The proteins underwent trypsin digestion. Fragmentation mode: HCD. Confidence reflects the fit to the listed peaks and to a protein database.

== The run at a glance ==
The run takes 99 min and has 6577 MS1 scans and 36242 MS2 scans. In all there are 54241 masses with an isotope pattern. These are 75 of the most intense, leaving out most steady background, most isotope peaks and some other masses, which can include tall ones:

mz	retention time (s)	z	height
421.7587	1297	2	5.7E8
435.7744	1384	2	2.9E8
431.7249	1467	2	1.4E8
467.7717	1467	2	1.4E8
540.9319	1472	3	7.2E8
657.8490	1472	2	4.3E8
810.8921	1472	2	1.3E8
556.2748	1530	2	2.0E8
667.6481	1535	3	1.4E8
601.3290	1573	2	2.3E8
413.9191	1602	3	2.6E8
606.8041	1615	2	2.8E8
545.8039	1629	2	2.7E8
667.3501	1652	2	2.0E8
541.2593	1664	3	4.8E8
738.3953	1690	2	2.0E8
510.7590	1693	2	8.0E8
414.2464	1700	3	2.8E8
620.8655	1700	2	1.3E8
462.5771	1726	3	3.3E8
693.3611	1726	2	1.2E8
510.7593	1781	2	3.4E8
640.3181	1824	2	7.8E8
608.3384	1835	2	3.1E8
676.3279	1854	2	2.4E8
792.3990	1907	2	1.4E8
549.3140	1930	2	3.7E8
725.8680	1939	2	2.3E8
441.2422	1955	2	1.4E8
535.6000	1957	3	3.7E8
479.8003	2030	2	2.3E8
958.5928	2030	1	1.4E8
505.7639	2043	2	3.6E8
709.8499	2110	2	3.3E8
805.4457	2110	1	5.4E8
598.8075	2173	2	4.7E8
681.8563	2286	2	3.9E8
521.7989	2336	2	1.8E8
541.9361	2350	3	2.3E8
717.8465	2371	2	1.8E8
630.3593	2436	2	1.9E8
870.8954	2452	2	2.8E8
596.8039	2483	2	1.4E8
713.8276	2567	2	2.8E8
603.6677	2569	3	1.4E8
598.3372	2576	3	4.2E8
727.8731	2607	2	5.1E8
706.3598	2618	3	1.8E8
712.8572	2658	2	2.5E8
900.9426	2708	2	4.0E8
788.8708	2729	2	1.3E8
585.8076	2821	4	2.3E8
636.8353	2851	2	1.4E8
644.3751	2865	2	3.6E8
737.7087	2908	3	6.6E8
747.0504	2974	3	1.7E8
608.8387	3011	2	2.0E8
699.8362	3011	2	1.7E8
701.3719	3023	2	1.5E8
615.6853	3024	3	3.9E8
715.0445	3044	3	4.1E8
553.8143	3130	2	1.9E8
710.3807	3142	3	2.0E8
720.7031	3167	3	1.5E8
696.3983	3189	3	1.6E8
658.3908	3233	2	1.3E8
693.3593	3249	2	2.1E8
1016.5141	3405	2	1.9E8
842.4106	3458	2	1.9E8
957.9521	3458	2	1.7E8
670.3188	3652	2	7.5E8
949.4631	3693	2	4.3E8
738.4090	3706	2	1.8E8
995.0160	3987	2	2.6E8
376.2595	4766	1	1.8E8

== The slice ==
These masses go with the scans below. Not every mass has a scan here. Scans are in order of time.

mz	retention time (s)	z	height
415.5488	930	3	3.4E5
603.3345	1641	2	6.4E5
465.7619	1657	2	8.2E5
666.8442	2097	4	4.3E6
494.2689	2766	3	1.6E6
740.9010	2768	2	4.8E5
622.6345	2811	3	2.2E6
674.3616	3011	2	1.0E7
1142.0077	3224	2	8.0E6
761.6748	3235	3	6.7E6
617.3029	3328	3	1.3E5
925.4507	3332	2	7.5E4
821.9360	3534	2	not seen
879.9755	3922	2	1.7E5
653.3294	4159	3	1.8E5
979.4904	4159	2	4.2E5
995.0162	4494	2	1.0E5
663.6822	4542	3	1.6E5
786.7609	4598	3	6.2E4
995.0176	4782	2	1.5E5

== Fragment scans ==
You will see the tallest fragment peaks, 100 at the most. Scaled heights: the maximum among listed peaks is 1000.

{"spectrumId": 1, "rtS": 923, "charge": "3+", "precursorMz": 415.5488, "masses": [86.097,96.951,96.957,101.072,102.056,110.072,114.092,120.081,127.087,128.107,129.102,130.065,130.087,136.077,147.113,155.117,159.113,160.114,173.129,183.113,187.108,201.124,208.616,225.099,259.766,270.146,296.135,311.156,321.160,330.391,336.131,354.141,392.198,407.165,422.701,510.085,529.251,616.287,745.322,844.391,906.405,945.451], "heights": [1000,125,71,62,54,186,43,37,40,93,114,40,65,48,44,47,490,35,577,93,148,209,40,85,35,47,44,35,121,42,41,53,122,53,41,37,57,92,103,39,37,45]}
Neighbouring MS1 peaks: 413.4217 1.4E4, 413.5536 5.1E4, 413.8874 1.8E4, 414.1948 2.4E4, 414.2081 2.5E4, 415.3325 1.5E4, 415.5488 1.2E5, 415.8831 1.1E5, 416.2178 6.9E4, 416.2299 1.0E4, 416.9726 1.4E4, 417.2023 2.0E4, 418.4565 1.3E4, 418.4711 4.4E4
Best candidate: LSVTVESHAC[+71.0371]K, 90%
Annotated peaks:
imm(L/I): 86.097
imm(E): 102.056
imm(H): 110.072
y1-H2O: 129.102
y1-NH3: 130.087
y1: 147.113
int SV-CO: 159.113
a2: 173.129
b2-H2O: 183.113
int SV: 187.108
b2: 201.124
int SH: 225.099
int SHA: 296.135
y2: 321.160
int ESH-H2O: 336.131
int ESH: 354.141
y3: 392.198
y7++: 422.701
y4: 529.251
y5: 616.287
y6: 745.322
y7: 844.391
y8: 945.451

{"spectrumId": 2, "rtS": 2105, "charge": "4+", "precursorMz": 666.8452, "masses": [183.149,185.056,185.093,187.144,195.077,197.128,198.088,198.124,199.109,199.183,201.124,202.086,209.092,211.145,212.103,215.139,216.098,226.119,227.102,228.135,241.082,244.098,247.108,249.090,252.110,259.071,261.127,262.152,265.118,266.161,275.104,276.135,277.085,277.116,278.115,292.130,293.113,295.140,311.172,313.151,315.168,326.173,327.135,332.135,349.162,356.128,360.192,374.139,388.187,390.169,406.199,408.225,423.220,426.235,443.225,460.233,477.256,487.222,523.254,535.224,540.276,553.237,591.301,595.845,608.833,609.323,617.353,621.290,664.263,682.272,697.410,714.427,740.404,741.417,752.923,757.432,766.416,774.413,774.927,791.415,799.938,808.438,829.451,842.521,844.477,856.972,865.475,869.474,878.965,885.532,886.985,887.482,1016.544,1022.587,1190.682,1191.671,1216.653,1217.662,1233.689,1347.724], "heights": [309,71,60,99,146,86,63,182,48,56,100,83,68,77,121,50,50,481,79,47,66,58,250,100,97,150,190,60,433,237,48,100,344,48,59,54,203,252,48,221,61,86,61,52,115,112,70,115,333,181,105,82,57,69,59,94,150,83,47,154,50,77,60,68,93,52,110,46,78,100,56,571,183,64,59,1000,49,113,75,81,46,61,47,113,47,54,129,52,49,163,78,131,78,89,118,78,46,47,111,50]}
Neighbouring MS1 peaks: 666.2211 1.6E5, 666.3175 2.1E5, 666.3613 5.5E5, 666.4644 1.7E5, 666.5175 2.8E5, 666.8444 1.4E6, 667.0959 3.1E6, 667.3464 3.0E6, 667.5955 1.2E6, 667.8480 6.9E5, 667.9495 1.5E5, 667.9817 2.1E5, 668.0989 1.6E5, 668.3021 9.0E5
Best candidate: EYLM[+15.9949]EPLPQSINPNHKPSNK[+43.0058]LR, 70%; else EYLM[+15.9949]EPLPQSINPNHK[+43.0058]PSNKLR, 10%
Localization is not certain.
Annotated peaks for the first candidate:
a2: 265.118
b2-H2O: 275.104
b2: 293.113
int PQS-H2O: 295.140
int PQS: 313.151
int SIN: 315.168
int PNH: 349.162
int M[+15.9949]EP-H2O: 356.128
int M[+15.9949]EP: 374.139
b3-H2O: 388.187
int LM[+15.9949]E: 390.169
b3: 406.199
int LPQS: 426.235
int QSIN: 443.225
int PNHK: 477.256
int LM[+15.9949]EP: 487.222
b4-H2O: 535.224
int PQSIN: 540.276
b4: 553.237
y10-NH3++: 608.833
y10++: 617.353
b5-H2O: 664.263
b5: 682.272
y6-NH3: 740.404
y6: 757.432
y13++: 774.413
y20+++: 791.415
y14-H2O++: 829.451
y7: 885.532
y15++: 886.985
y15++ isotope: 887.482
y8: 1022.587
y10-NH3: 1216.653
y10-NH3 isotope: 1217.662
y10: 1233.689
y11: 1347.724

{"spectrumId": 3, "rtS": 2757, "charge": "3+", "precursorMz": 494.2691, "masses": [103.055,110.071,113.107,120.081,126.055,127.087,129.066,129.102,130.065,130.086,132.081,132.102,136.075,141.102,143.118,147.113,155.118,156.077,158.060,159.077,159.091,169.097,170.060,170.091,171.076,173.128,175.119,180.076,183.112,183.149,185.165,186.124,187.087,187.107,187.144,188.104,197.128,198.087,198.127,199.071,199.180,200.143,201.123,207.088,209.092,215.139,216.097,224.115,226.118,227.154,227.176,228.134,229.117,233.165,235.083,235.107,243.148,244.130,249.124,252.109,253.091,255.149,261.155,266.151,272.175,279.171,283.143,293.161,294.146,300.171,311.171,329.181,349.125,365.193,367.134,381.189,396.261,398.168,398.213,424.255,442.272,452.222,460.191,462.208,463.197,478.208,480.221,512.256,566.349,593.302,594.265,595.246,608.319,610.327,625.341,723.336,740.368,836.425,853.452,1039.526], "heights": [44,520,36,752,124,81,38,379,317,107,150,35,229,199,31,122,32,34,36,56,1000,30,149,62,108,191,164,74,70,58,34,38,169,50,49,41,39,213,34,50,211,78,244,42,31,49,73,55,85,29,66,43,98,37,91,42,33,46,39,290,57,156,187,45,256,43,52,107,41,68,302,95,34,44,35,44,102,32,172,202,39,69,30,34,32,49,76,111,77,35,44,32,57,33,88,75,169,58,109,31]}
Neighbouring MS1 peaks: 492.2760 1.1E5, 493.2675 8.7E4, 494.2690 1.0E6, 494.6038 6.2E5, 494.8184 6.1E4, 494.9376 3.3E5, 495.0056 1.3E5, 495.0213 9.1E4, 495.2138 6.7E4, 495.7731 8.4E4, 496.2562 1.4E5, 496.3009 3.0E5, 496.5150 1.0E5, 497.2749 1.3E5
Best candidate: QSLIWLDLNHNK, 99%
Annotated peaks:
imm(H): 110.071
y1-H2O: 129.102
y1-NH3: 130.086
y1: 147.113
imm(W): 159.091
a2: 188.104
b2-H2O: 198.087
b2-NH3: 199.071
b2: 216.097
y2-NH3: 244.130
y2: 261.155
b3-H2O: 311.171
b3: 329.181
int LNH: 365.193
y3-NH3: 381.189
y3: 398.213
b4-H2O: 424.255
int DLNH: 480.221
y4: 512.256
y5-NH3: 608.319
y5: 625.341
y6-NH3: 723.336
y6: 740.368
y7-NH3: 836.425
y7: 853.452
y8: 1039.526

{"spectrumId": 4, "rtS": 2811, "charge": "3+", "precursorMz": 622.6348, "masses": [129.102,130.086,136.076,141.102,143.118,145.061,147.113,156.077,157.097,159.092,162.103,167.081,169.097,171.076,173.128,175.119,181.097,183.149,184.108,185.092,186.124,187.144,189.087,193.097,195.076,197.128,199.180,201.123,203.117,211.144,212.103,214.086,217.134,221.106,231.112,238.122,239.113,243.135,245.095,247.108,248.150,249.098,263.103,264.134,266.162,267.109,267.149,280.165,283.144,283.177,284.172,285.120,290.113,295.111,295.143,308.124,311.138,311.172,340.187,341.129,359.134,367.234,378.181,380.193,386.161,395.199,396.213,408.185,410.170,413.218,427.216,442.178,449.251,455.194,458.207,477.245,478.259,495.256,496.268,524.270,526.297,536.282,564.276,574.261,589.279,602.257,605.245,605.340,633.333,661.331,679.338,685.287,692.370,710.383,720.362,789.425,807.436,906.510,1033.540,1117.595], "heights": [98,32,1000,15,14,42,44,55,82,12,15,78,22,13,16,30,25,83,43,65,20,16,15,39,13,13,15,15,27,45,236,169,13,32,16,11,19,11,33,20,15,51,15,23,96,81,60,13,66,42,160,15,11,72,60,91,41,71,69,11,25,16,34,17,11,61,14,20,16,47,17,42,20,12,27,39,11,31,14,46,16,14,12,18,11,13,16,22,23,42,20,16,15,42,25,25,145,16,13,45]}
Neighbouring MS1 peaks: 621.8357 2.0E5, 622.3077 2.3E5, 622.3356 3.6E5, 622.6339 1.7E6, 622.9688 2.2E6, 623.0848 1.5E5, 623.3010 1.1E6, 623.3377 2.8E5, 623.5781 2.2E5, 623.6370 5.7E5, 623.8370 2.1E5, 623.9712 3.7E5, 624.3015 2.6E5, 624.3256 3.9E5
Best candidate: SGYFFM[+15.9949]PNVPSPIEHK, 99%
Annotated peaks:
y1-H2O: 129.102
y1-NH3: 130.086
imm(Y): 136.076
b2: 145.061
y1: 147.113
int PS-CO: 157.097
int PS-H2O: 167.081
int PI-CO: 183.149
int PN-CO: 184.108
int PS: 185.092
int VP: 197.128
int PI: 211.144
int PN: 212.103
int EH-CO: 239.113
int IE: 243.135
int M[+15.9949]P: 245.095
int EH-H2O: 249.098
y2-H2O: 266.162
int EH: 267.109
int FF-CO: 267.149
int YF-CO: 283.144
y2: 284.172
b3-H2O: 290.113
int FM[+15.9949]: 295.111
int FF: 295.143
b3: 308.124
int YF: 311.138
int PNV: 311.172
int PIE: 340.187
int IEH: 380.193
y3-H2O: 395.199
y3: 413.218
int SPIE: 427.216
int FFM[+15.9949]: 442.178
b4: 455.194
int YFF: 458.207
int PIEH: 477.245
int PNVPS: 495.256
int PSPIE: 524.270
y4: 526.297
b5: 602.257
int YFFM[+15.9949]: 605.245
y5-H2O: 605.340
int PSPIEH: 661.331
y6-H2O: 692.370
y6: 710.383
y7-H2O: 789.425
y7: 807.436
y8: 906.510
y10: 1117.595

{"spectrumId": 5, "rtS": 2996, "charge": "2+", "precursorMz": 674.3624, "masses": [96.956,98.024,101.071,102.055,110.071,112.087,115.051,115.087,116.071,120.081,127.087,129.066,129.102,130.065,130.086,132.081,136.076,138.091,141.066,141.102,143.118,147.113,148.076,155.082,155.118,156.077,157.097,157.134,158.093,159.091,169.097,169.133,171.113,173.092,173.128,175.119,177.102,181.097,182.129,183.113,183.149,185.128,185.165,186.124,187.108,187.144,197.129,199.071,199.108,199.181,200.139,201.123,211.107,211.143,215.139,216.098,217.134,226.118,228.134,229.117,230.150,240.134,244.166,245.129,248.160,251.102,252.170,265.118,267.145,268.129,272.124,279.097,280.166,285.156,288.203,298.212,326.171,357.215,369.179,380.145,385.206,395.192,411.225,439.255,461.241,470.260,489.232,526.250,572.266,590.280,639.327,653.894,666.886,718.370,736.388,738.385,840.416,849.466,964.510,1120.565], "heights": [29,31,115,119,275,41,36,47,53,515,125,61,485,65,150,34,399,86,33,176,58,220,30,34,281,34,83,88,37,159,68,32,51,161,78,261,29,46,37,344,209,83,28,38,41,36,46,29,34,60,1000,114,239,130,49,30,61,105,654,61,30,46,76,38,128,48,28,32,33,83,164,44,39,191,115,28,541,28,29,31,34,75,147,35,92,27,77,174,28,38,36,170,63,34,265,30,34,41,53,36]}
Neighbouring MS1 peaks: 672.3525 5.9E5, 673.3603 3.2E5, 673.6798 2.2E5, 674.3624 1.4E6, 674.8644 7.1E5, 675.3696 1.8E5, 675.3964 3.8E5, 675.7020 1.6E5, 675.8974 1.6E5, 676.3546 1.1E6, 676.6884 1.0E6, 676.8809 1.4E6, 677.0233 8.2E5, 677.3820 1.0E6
Best candidate: NLGVDLPIDYTK, 99%
Annotated peaks:
y1-H2O: 129.102
y1-NH3: 130.086
imm(Y): 136.076
y1: 147.113
a2: 200.139
b2-NH3: 211.107
b2: 228.134
y2-H2O: 230.150
y2: 248.160
b3-H2O: 267.145
b3-NH3: 268.129
int GVD: 272.124
b3: 285.156
int DLP: 326.171
int DYT: 380.145
int LGVD: 385.206
y3: 411.225
int DLPI: 439.255
int PIDY: 489.232
y4: 526.250
int PIDYT: 590.280
y6-H2O: 718.370
y6: 736.388
y7: 849.466

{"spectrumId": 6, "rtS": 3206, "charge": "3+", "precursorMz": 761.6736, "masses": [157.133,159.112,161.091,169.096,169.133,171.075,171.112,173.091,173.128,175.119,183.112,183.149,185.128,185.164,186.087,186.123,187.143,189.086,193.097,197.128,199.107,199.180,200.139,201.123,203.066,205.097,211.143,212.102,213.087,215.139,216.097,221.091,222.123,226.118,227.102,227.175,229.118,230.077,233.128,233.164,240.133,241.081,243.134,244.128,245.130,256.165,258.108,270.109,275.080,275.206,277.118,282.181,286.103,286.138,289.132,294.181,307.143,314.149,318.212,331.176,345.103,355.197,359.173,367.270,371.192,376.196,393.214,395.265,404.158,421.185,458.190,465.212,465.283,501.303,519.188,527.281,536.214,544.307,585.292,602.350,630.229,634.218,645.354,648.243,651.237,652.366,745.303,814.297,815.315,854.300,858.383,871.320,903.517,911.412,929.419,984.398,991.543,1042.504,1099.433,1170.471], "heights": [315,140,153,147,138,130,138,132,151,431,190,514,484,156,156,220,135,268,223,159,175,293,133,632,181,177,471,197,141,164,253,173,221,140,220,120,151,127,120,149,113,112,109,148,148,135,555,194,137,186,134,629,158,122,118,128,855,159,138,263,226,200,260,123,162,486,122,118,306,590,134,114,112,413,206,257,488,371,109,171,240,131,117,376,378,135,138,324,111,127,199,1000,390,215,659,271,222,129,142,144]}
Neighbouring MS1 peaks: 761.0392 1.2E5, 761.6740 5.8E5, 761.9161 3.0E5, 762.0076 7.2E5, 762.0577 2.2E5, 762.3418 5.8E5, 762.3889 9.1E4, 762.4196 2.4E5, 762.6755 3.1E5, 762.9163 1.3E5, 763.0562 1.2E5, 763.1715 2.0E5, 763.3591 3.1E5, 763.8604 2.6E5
Best candidate: TSDSQEPLAIAADIGYDDNC[+57.0215]K, 99%
Annotated peaks:
a2: 161.091
b2-H2O: 171.075
b2: 189.086
int AIA: 256.165
int AAD: 258.108
int PLA: 282.181
b3-H2O: 286.103
int DIG: 286.138
y2-H2O: 289.132
y2: 307.143
int DDN: 345.103
int IAAD: 371.192
int PLAI: 395.265
y3-NH3: 404.158
y3: 421.185
y4-NH3: 519.188
y4: 536.214
b6-H2O: 630.229
y5-NH3: 634.218
b6: 648.243
y5: 651.237
b7: 745.303
y6: 814.297
y7-NH3: 854.300
b8: 858.383
y7: 871.320
b9-H2O: 911.412
b9: 929.419
y8: 984.398
b10: 1042.504
y9: 1099.433
y10: 1170.471

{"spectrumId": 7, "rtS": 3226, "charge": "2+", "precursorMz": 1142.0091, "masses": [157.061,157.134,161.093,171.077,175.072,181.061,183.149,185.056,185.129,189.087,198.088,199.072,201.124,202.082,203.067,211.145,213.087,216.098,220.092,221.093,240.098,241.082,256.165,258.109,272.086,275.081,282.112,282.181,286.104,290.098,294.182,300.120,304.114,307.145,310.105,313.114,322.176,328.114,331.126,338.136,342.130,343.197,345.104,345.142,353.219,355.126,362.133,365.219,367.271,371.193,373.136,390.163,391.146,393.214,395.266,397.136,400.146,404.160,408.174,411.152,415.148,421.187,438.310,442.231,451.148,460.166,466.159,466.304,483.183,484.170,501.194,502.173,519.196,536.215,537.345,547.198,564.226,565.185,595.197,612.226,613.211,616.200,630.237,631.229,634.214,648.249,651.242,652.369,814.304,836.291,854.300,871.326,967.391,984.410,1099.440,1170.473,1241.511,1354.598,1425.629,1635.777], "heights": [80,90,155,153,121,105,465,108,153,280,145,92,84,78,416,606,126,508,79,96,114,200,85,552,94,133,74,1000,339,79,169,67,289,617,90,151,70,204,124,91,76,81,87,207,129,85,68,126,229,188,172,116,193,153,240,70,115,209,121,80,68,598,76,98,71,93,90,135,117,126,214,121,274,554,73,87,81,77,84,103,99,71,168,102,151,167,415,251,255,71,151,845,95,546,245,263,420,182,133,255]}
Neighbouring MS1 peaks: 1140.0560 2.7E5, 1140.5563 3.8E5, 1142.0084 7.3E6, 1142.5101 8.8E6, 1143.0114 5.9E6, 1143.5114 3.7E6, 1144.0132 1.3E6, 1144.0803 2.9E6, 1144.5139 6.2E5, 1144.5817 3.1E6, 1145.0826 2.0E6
Same neutral mass as scan 6, in a different charge state and at about the same time. Shared peaks include that scan's y3, y4, y5, y6, y7, y8, y9 and y10.
Best candidate: TSDSQEPLAIAADIGYDDNC[+57.0215]K, 99%
Annotated peaks:
int LA-CO: 157.134
a2: 161.093
b2-H2O: 171.077
int SD-CO: 175.072
int PL-CO: 183.149
int SD-H2O: 185.056
int LA: 185.129
b2: 189.087
int SQ-H2O: 198.088
int SD: 203.067
int PL: 211.145
int SQ: 216.098
int GY: 221.093
int QE-H2O: 240.098
int AIA: 256.165
int QE: 258.109
int SDS-H2O: 272.086
int NC[+57.0215]: 275.081
int PLA: 282.181
b3-H2O: 286.104
int SDS: 290.098
b3: 304.114
y2: 307.145
int DSQ-H2O: 313.114
int DSQ: 331.126
int DDN: 345.104
int SQE: 345.142
int IAAD: 371.193
b4-H2O: 373.136
b4: 391.146
int PLAI: 395.266
y3-NH3: 404.160
y3: 421.187
int GYDD: 451.148
int DSQE: 460.166
int PLAIA: 466.304
b5-H2O: 501.194
b5-NH3: 502.173
y4: 536.215
b6-H2O: 630.237
y5-NH3: 634.214
b6: 648.249
y5: 651.242
y6: 814.304
y7-NH3: 854.300
y7: 871.326
y8-NH3: 967.391
y8: 984.410
y9: 1099.440
y10: 1170.473
y11: 1241.511
y12: 1354.598
y13: 1425.629
y15: 1635.777

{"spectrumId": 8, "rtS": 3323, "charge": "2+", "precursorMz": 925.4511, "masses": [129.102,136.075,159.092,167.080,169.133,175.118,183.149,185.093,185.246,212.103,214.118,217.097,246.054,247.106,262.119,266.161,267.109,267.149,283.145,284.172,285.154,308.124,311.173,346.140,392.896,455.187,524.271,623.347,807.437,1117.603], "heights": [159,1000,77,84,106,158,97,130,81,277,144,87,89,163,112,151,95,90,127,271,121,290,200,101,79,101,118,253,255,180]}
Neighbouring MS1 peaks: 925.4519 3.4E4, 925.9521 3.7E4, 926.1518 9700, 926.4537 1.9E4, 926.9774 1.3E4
Against scan 4, this peptide measures about 15.99 Da lighter. Shared peaks include scan 4's b3, b4, y2, y7 and y10.
Best candidate: SGYFFMPNVPSPIEHK, 90%
Annotated peaks:
y1-H2O: 129.102
imm(Y): 136.075
int PS-H2O: 167.080
int PS: 185.093
int PN: 212.103
int NV: 214.118
y2-H2O: 266.161
int EH: 267.109
y2-NH3: 267.149
y2: 284.172
b3: 308.124
int PNV: 311.173
b4: 455.187
int PSPIE: 524.271
y5: 623.347
y7: 807.437
y10: 1117.603

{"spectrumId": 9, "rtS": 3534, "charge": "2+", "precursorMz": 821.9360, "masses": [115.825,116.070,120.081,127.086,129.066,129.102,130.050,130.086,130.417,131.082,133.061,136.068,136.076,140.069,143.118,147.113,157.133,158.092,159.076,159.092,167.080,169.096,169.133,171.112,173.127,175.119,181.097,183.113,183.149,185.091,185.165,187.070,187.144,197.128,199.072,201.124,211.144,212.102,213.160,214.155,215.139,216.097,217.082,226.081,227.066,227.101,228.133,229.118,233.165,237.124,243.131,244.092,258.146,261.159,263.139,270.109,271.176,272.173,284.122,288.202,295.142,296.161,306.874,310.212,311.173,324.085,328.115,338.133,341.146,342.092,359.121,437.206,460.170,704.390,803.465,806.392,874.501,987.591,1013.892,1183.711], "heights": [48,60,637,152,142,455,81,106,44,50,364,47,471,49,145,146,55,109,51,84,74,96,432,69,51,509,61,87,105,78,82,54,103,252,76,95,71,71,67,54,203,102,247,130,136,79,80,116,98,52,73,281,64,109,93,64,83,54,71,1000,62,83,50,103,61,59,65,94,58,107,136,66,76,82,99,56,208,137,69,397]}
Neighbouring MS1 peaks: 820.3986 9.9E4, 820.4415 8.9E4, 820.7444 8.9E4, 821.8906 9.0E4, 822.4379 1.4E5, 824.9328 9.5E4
Best candidate: DQDTPVIAVSLTDIR, 99%
Annotated peaks:
y1-NH3: 158.092
y1: 175.119
a2: 216.097
b2-H2O: 226.081
b2-NH3: 227.066
b2: 244.092
int AVS: 258.146
y2-NH3: 271.176
y2: 288.202
int PVI: 310.212
b3-NH3: 342.092
b3: 359.121
b4: 460.170
y6: 704.390
y7: 803.465
y8: 874.501
y9: 987.591
y11: 1183.711

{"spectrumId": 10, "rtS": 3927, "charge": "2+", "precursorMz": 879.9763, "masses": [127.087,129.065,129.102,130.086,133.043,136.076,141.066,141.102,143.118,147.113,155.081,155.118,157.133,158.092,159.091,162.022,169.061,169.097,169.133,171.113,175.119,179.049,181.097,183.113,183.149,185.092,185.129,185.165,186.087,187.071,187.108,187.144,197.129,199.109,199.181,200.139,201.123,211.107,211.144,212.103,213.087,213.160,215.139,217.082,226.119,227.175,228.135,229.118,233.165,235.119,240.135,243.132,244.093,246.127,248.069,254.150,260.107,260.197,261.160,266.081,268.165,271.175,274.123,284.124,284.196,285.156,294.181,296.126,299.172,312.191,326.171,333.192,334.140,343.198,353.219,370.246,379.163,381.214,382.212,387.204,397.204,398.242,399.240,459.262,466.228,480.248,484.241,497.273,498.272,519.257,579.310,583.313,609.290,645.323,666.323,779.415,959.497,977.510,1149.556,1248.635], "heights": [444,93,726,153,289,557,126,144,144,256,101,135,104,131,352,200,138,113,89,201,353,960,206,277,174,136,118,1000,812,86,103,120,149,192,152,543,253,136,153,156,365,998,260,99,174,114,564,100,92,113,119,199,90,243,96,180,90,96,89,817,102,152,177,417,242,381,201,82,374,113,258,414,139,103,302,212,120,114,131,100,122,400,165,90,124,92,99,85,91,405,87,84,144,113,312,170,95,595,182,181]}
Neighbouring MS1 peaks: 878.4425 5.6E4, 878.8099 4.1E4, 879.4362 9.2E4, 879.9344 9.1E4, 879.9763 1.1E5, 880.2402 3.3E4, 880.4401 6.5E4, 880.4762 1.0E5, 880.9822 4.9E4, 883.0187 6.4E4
Best candidate: IVANIVGDPTLFGEWK, 99%
Annotated peaks:
y1-H2O: 129.102
y1-NH3: 130.086
y1: 147.113
imm(W): 159.091
a2: 185.165
b2: 213.160
b3: 284.196
int VAN: 285.156
int PTL-H2O: 294.181
int ANI: 299.172
int PTL: 312.191
y2: 333.192
int FGE: 334.140
a4: 370.246
b4-NH3: 381.214
b4: 398.242
int PTLF: 459.262
y8-H2O++: 480.248
y4: 519.257
int PTLFGE: 645.323
y5: 666.323
y6: 779.415
y8-H2O: 959.497
y8: 977.510
y10: 1149.556
y11: 1248.635

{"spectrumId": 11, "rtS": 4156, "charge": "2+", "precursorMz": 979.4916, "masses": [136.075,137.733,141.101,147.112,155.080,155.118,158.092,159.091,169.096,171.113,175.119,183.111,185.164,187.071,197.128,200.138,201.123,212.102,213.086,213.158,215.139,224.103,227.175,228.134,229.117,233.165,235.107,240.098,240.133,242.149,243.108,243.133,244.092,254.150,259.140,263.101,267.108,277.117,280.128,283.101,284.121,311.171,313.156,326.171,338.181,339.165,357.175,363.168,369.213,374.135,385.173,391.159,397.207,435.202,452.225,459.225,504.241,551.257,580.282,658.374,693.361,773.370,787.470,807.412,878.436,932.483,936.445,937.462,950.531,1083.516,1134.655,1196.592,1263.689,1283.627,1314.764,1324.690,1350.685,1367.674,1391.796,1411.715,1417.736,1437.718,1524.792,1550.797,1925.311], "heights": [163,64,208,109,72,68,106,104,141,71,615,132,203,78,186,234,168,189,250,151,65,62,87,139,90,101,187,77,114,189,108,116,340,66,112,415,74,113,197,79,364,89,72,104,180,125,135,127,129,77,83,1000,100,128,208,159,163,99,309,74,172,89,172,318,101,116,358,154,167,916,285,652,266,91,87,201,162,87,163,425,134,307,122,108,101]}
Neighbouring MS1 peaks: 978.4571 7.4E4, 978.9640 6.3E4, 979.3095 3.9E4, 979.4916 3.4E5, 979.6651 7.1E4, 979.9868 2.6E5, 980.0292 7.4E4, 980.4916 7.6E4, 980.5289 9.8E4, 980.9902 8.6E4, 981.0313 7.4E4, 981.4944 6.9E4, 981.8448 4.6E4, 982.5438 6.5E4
Best candidate: FDQRSKIFENLQNYR, 90%
Annotated peaks:
imm(Y): 136.075
y1-NH3: 158.092
y1: 175.119
int NL-CO: 200.138
int NL: 228.134
a2: 235.107
int LQ: 242.149
int QN: 243.108
int DQ: 244.092
b2: 263.101
int FE: 277.117
y2: 338.181
int ENL-H2O: 339.165
int ENL: 357.175
a3: 363.168
b3-NH3: 374.135
b3: 391.159
y3-NH3: 435.202
y3: 452.225
int IFEN: 504.241
y4: 580.282
y5: 693.361
y6: 807.412
y7: 936.445
y8: 1083.516
y9: 1196.592
y10: 1324.690
y11: 1411.715
y12-NH3: 1550.797

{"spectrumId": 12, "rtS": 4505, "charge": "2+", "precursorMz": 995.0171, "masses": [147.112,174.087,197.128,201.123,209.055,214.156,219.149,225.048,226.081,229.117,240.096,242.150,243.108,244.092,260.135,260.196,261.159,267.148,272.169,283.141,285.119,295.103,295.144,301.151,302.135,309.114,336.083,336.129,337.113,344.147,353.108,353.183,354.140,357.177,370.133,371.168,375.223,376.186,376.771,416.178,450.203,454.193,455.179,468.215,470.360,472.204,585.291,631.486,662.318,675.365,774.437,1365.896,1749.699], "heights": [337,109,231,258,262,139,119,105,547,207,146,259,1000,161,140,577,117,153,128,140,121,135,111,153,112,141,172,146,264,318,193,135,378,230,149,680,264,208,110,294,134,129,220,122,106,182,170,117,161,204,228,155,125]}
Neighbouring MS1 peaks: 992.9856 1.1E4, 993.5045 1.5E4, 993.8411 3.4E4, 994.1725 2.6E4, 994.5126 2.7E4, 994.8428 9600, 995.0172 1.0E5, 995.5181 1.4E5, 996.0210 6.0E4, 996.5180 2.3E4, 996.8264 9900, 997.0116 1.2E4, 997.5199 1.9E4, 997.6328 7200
Best candidate: NQQLQDLDIFVNSVDIK, 45%; else NQQLQDLDLFVNSVDLK, 45%
The I/L forms fit the peaks equally well.
Annotated peaks for the first candidate:
y1: 147.112
b2-NH3: 226.081
b2: 243.108
y2: 260.196
int VNS-H2O: 283.141
int VNS: 301.151
int SVD: 302.135
int DLD: 344.147
b3-NH3: 354.140
int LQD: 357.177
b3: 371.168
y3: 375.223
int DIF: 376.186
int NSVD: 416.178
int QDLD: 472.204
y6: 675.365
y7: 774.437

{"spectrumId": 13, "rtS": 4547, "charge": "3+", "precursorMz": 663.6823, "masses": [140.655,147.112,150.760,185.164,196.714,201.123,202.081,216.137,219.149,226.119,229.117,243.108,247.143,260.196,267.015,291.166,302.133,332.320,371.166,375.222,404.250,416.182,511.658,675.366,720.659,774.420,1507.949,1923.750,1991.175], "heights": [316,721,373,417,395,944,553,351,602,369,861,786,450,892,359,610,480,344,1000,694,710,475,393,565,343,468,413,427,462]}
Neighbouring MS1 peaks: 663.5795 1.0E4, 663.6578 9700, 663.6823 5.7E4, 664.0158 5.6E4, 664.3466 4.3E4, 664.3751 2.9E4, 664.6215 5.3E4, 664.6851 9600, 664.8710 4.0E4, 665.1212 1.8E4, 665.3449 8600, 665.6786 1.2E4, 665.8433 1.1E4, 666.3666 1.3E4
Best candidate: NQQLQDLDIFVNSVDIK, 45%; else NQQLQDLDLFVNSVDLK, 45%
The I/L forms fit the peaks equally well.
Annotated peaks for the first candidate:
y1: 147.112
b2: 243.108
y2: 260.196
int SVD: 302.133
b3: 371.166
y3: 375.222
y6: 675.366
y7: 774.420

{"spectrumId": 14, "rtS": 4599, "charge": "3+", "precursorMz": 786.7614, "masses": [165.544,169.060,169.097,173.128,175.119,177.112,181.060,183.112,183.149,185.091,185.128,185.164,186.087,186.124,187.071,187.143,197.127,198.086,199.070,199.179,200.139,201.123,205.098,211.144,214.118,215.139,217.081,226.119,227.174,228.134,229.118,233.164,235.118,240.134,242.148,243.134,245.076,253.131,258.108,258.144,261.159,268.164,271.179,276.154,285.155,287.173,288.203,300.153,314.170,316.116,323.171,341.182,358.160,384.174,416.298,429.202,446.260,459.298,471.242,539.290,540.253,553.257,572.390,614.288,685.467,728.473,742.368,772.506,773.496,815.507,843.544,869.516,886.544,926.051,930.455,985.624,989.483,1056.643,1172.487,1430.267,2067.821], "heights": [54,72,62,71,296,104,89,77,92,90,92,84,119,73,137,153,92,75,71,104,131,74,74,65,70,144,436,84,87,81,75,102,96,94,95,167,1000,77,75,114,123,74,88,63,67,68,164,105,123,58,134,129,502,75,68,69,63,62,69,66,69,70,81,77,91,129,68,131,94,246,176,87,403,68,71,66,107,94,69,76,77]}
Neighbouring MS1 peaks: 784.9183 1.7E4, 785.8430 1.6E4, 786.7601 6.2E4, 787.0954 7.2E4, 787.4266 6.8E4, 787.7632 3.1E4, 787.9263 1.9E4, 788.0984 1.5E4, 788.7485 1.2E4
Best candidate: DELLEAAGELFANVASGVLK[+43.0058]IR, 90%
Annotated peaks:
y1: 175.119
a2: 217.081
int VAS-H2O: 240.134
b2: 245.076
int AGE: 258.108
int VAS: 258.144
y2-NH3: 271.179
int ANV: 285.155
y2: 288.203
int GEL: 300.153
int LEA: 314.170
b3: 358.160
y3: 459.298
b4: 471.242
y4: 572.390
y6: 728.473
b7: 742.368
y7: 815.507
y8-NH3: 869.516
y8: 886.544
y9: 985.624

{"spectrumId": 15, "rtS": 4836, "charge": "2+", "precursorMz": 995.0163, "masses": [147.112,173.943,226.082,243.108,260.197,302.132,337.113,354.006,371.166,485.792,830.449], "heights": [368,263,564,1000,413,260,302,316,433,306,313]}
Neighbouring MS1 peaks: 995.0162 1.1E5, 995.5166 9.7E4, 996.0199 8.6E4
Best candidate: NQQLQDLDIFVNSVDIK, 45%; else NQQLQDLDLFVNSVDLK, 45%
The I/L forms fit the peaks equally well.
Annotated peaks for the first candidate:
y1: 147.112
b2-NH3: 226.082
b2: 243.108
y2: 260.197
int SVD: 302.132
b3: 371.166

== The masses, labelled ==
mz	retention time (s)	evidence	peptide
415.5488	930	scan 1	LSVTVESHAC[+71.0371]K
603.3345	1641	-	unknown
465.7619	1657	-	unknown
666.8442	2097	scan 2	EYLM[+15.9949]EPLPQSINPNHKPSNK[+43.0058]LR (site uncertain)
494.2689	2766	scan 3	QSLIWLDLNHNK
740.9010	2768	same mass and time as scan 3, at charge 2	QSLIWLDLNHNK
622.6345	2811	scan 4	SGYFFM[+15.9949]PNVPSPIEHK
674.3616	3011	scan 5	NLGVDLPIDYTK
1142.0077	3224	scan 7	TSDSQEPLAIAADIGYDDNC[+57.0215]K
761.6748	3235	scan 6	TSDSQEPLAIAADIGYDDNC[+57.0215]K
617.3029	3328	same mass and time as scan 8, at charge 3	SGYFFMPNVPSPIEHK
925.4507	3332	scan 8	SGYFFMPNVPSPIEHK
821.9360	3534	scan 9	DQDTPVIAVSLTDIR
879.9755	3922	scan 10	IVANIVGDPTLFGEWK
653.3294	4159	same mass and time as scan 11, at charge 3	FDQRSKIFENLQNYR
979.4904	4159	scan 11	FDQRSKIFENLQNYR
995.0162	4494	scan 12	NQQLQDLDIFVNSVDIK (I or L uncertain)
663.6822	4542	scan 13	NQQLQDLDIFVNSVDIK (I or L uncertain)
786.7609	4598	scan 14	DELLEAAGELFANVASGVLK[+43.0058]IR
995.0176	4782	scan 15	NQQLQDLDIFVNSVDIK (I or L uncertain)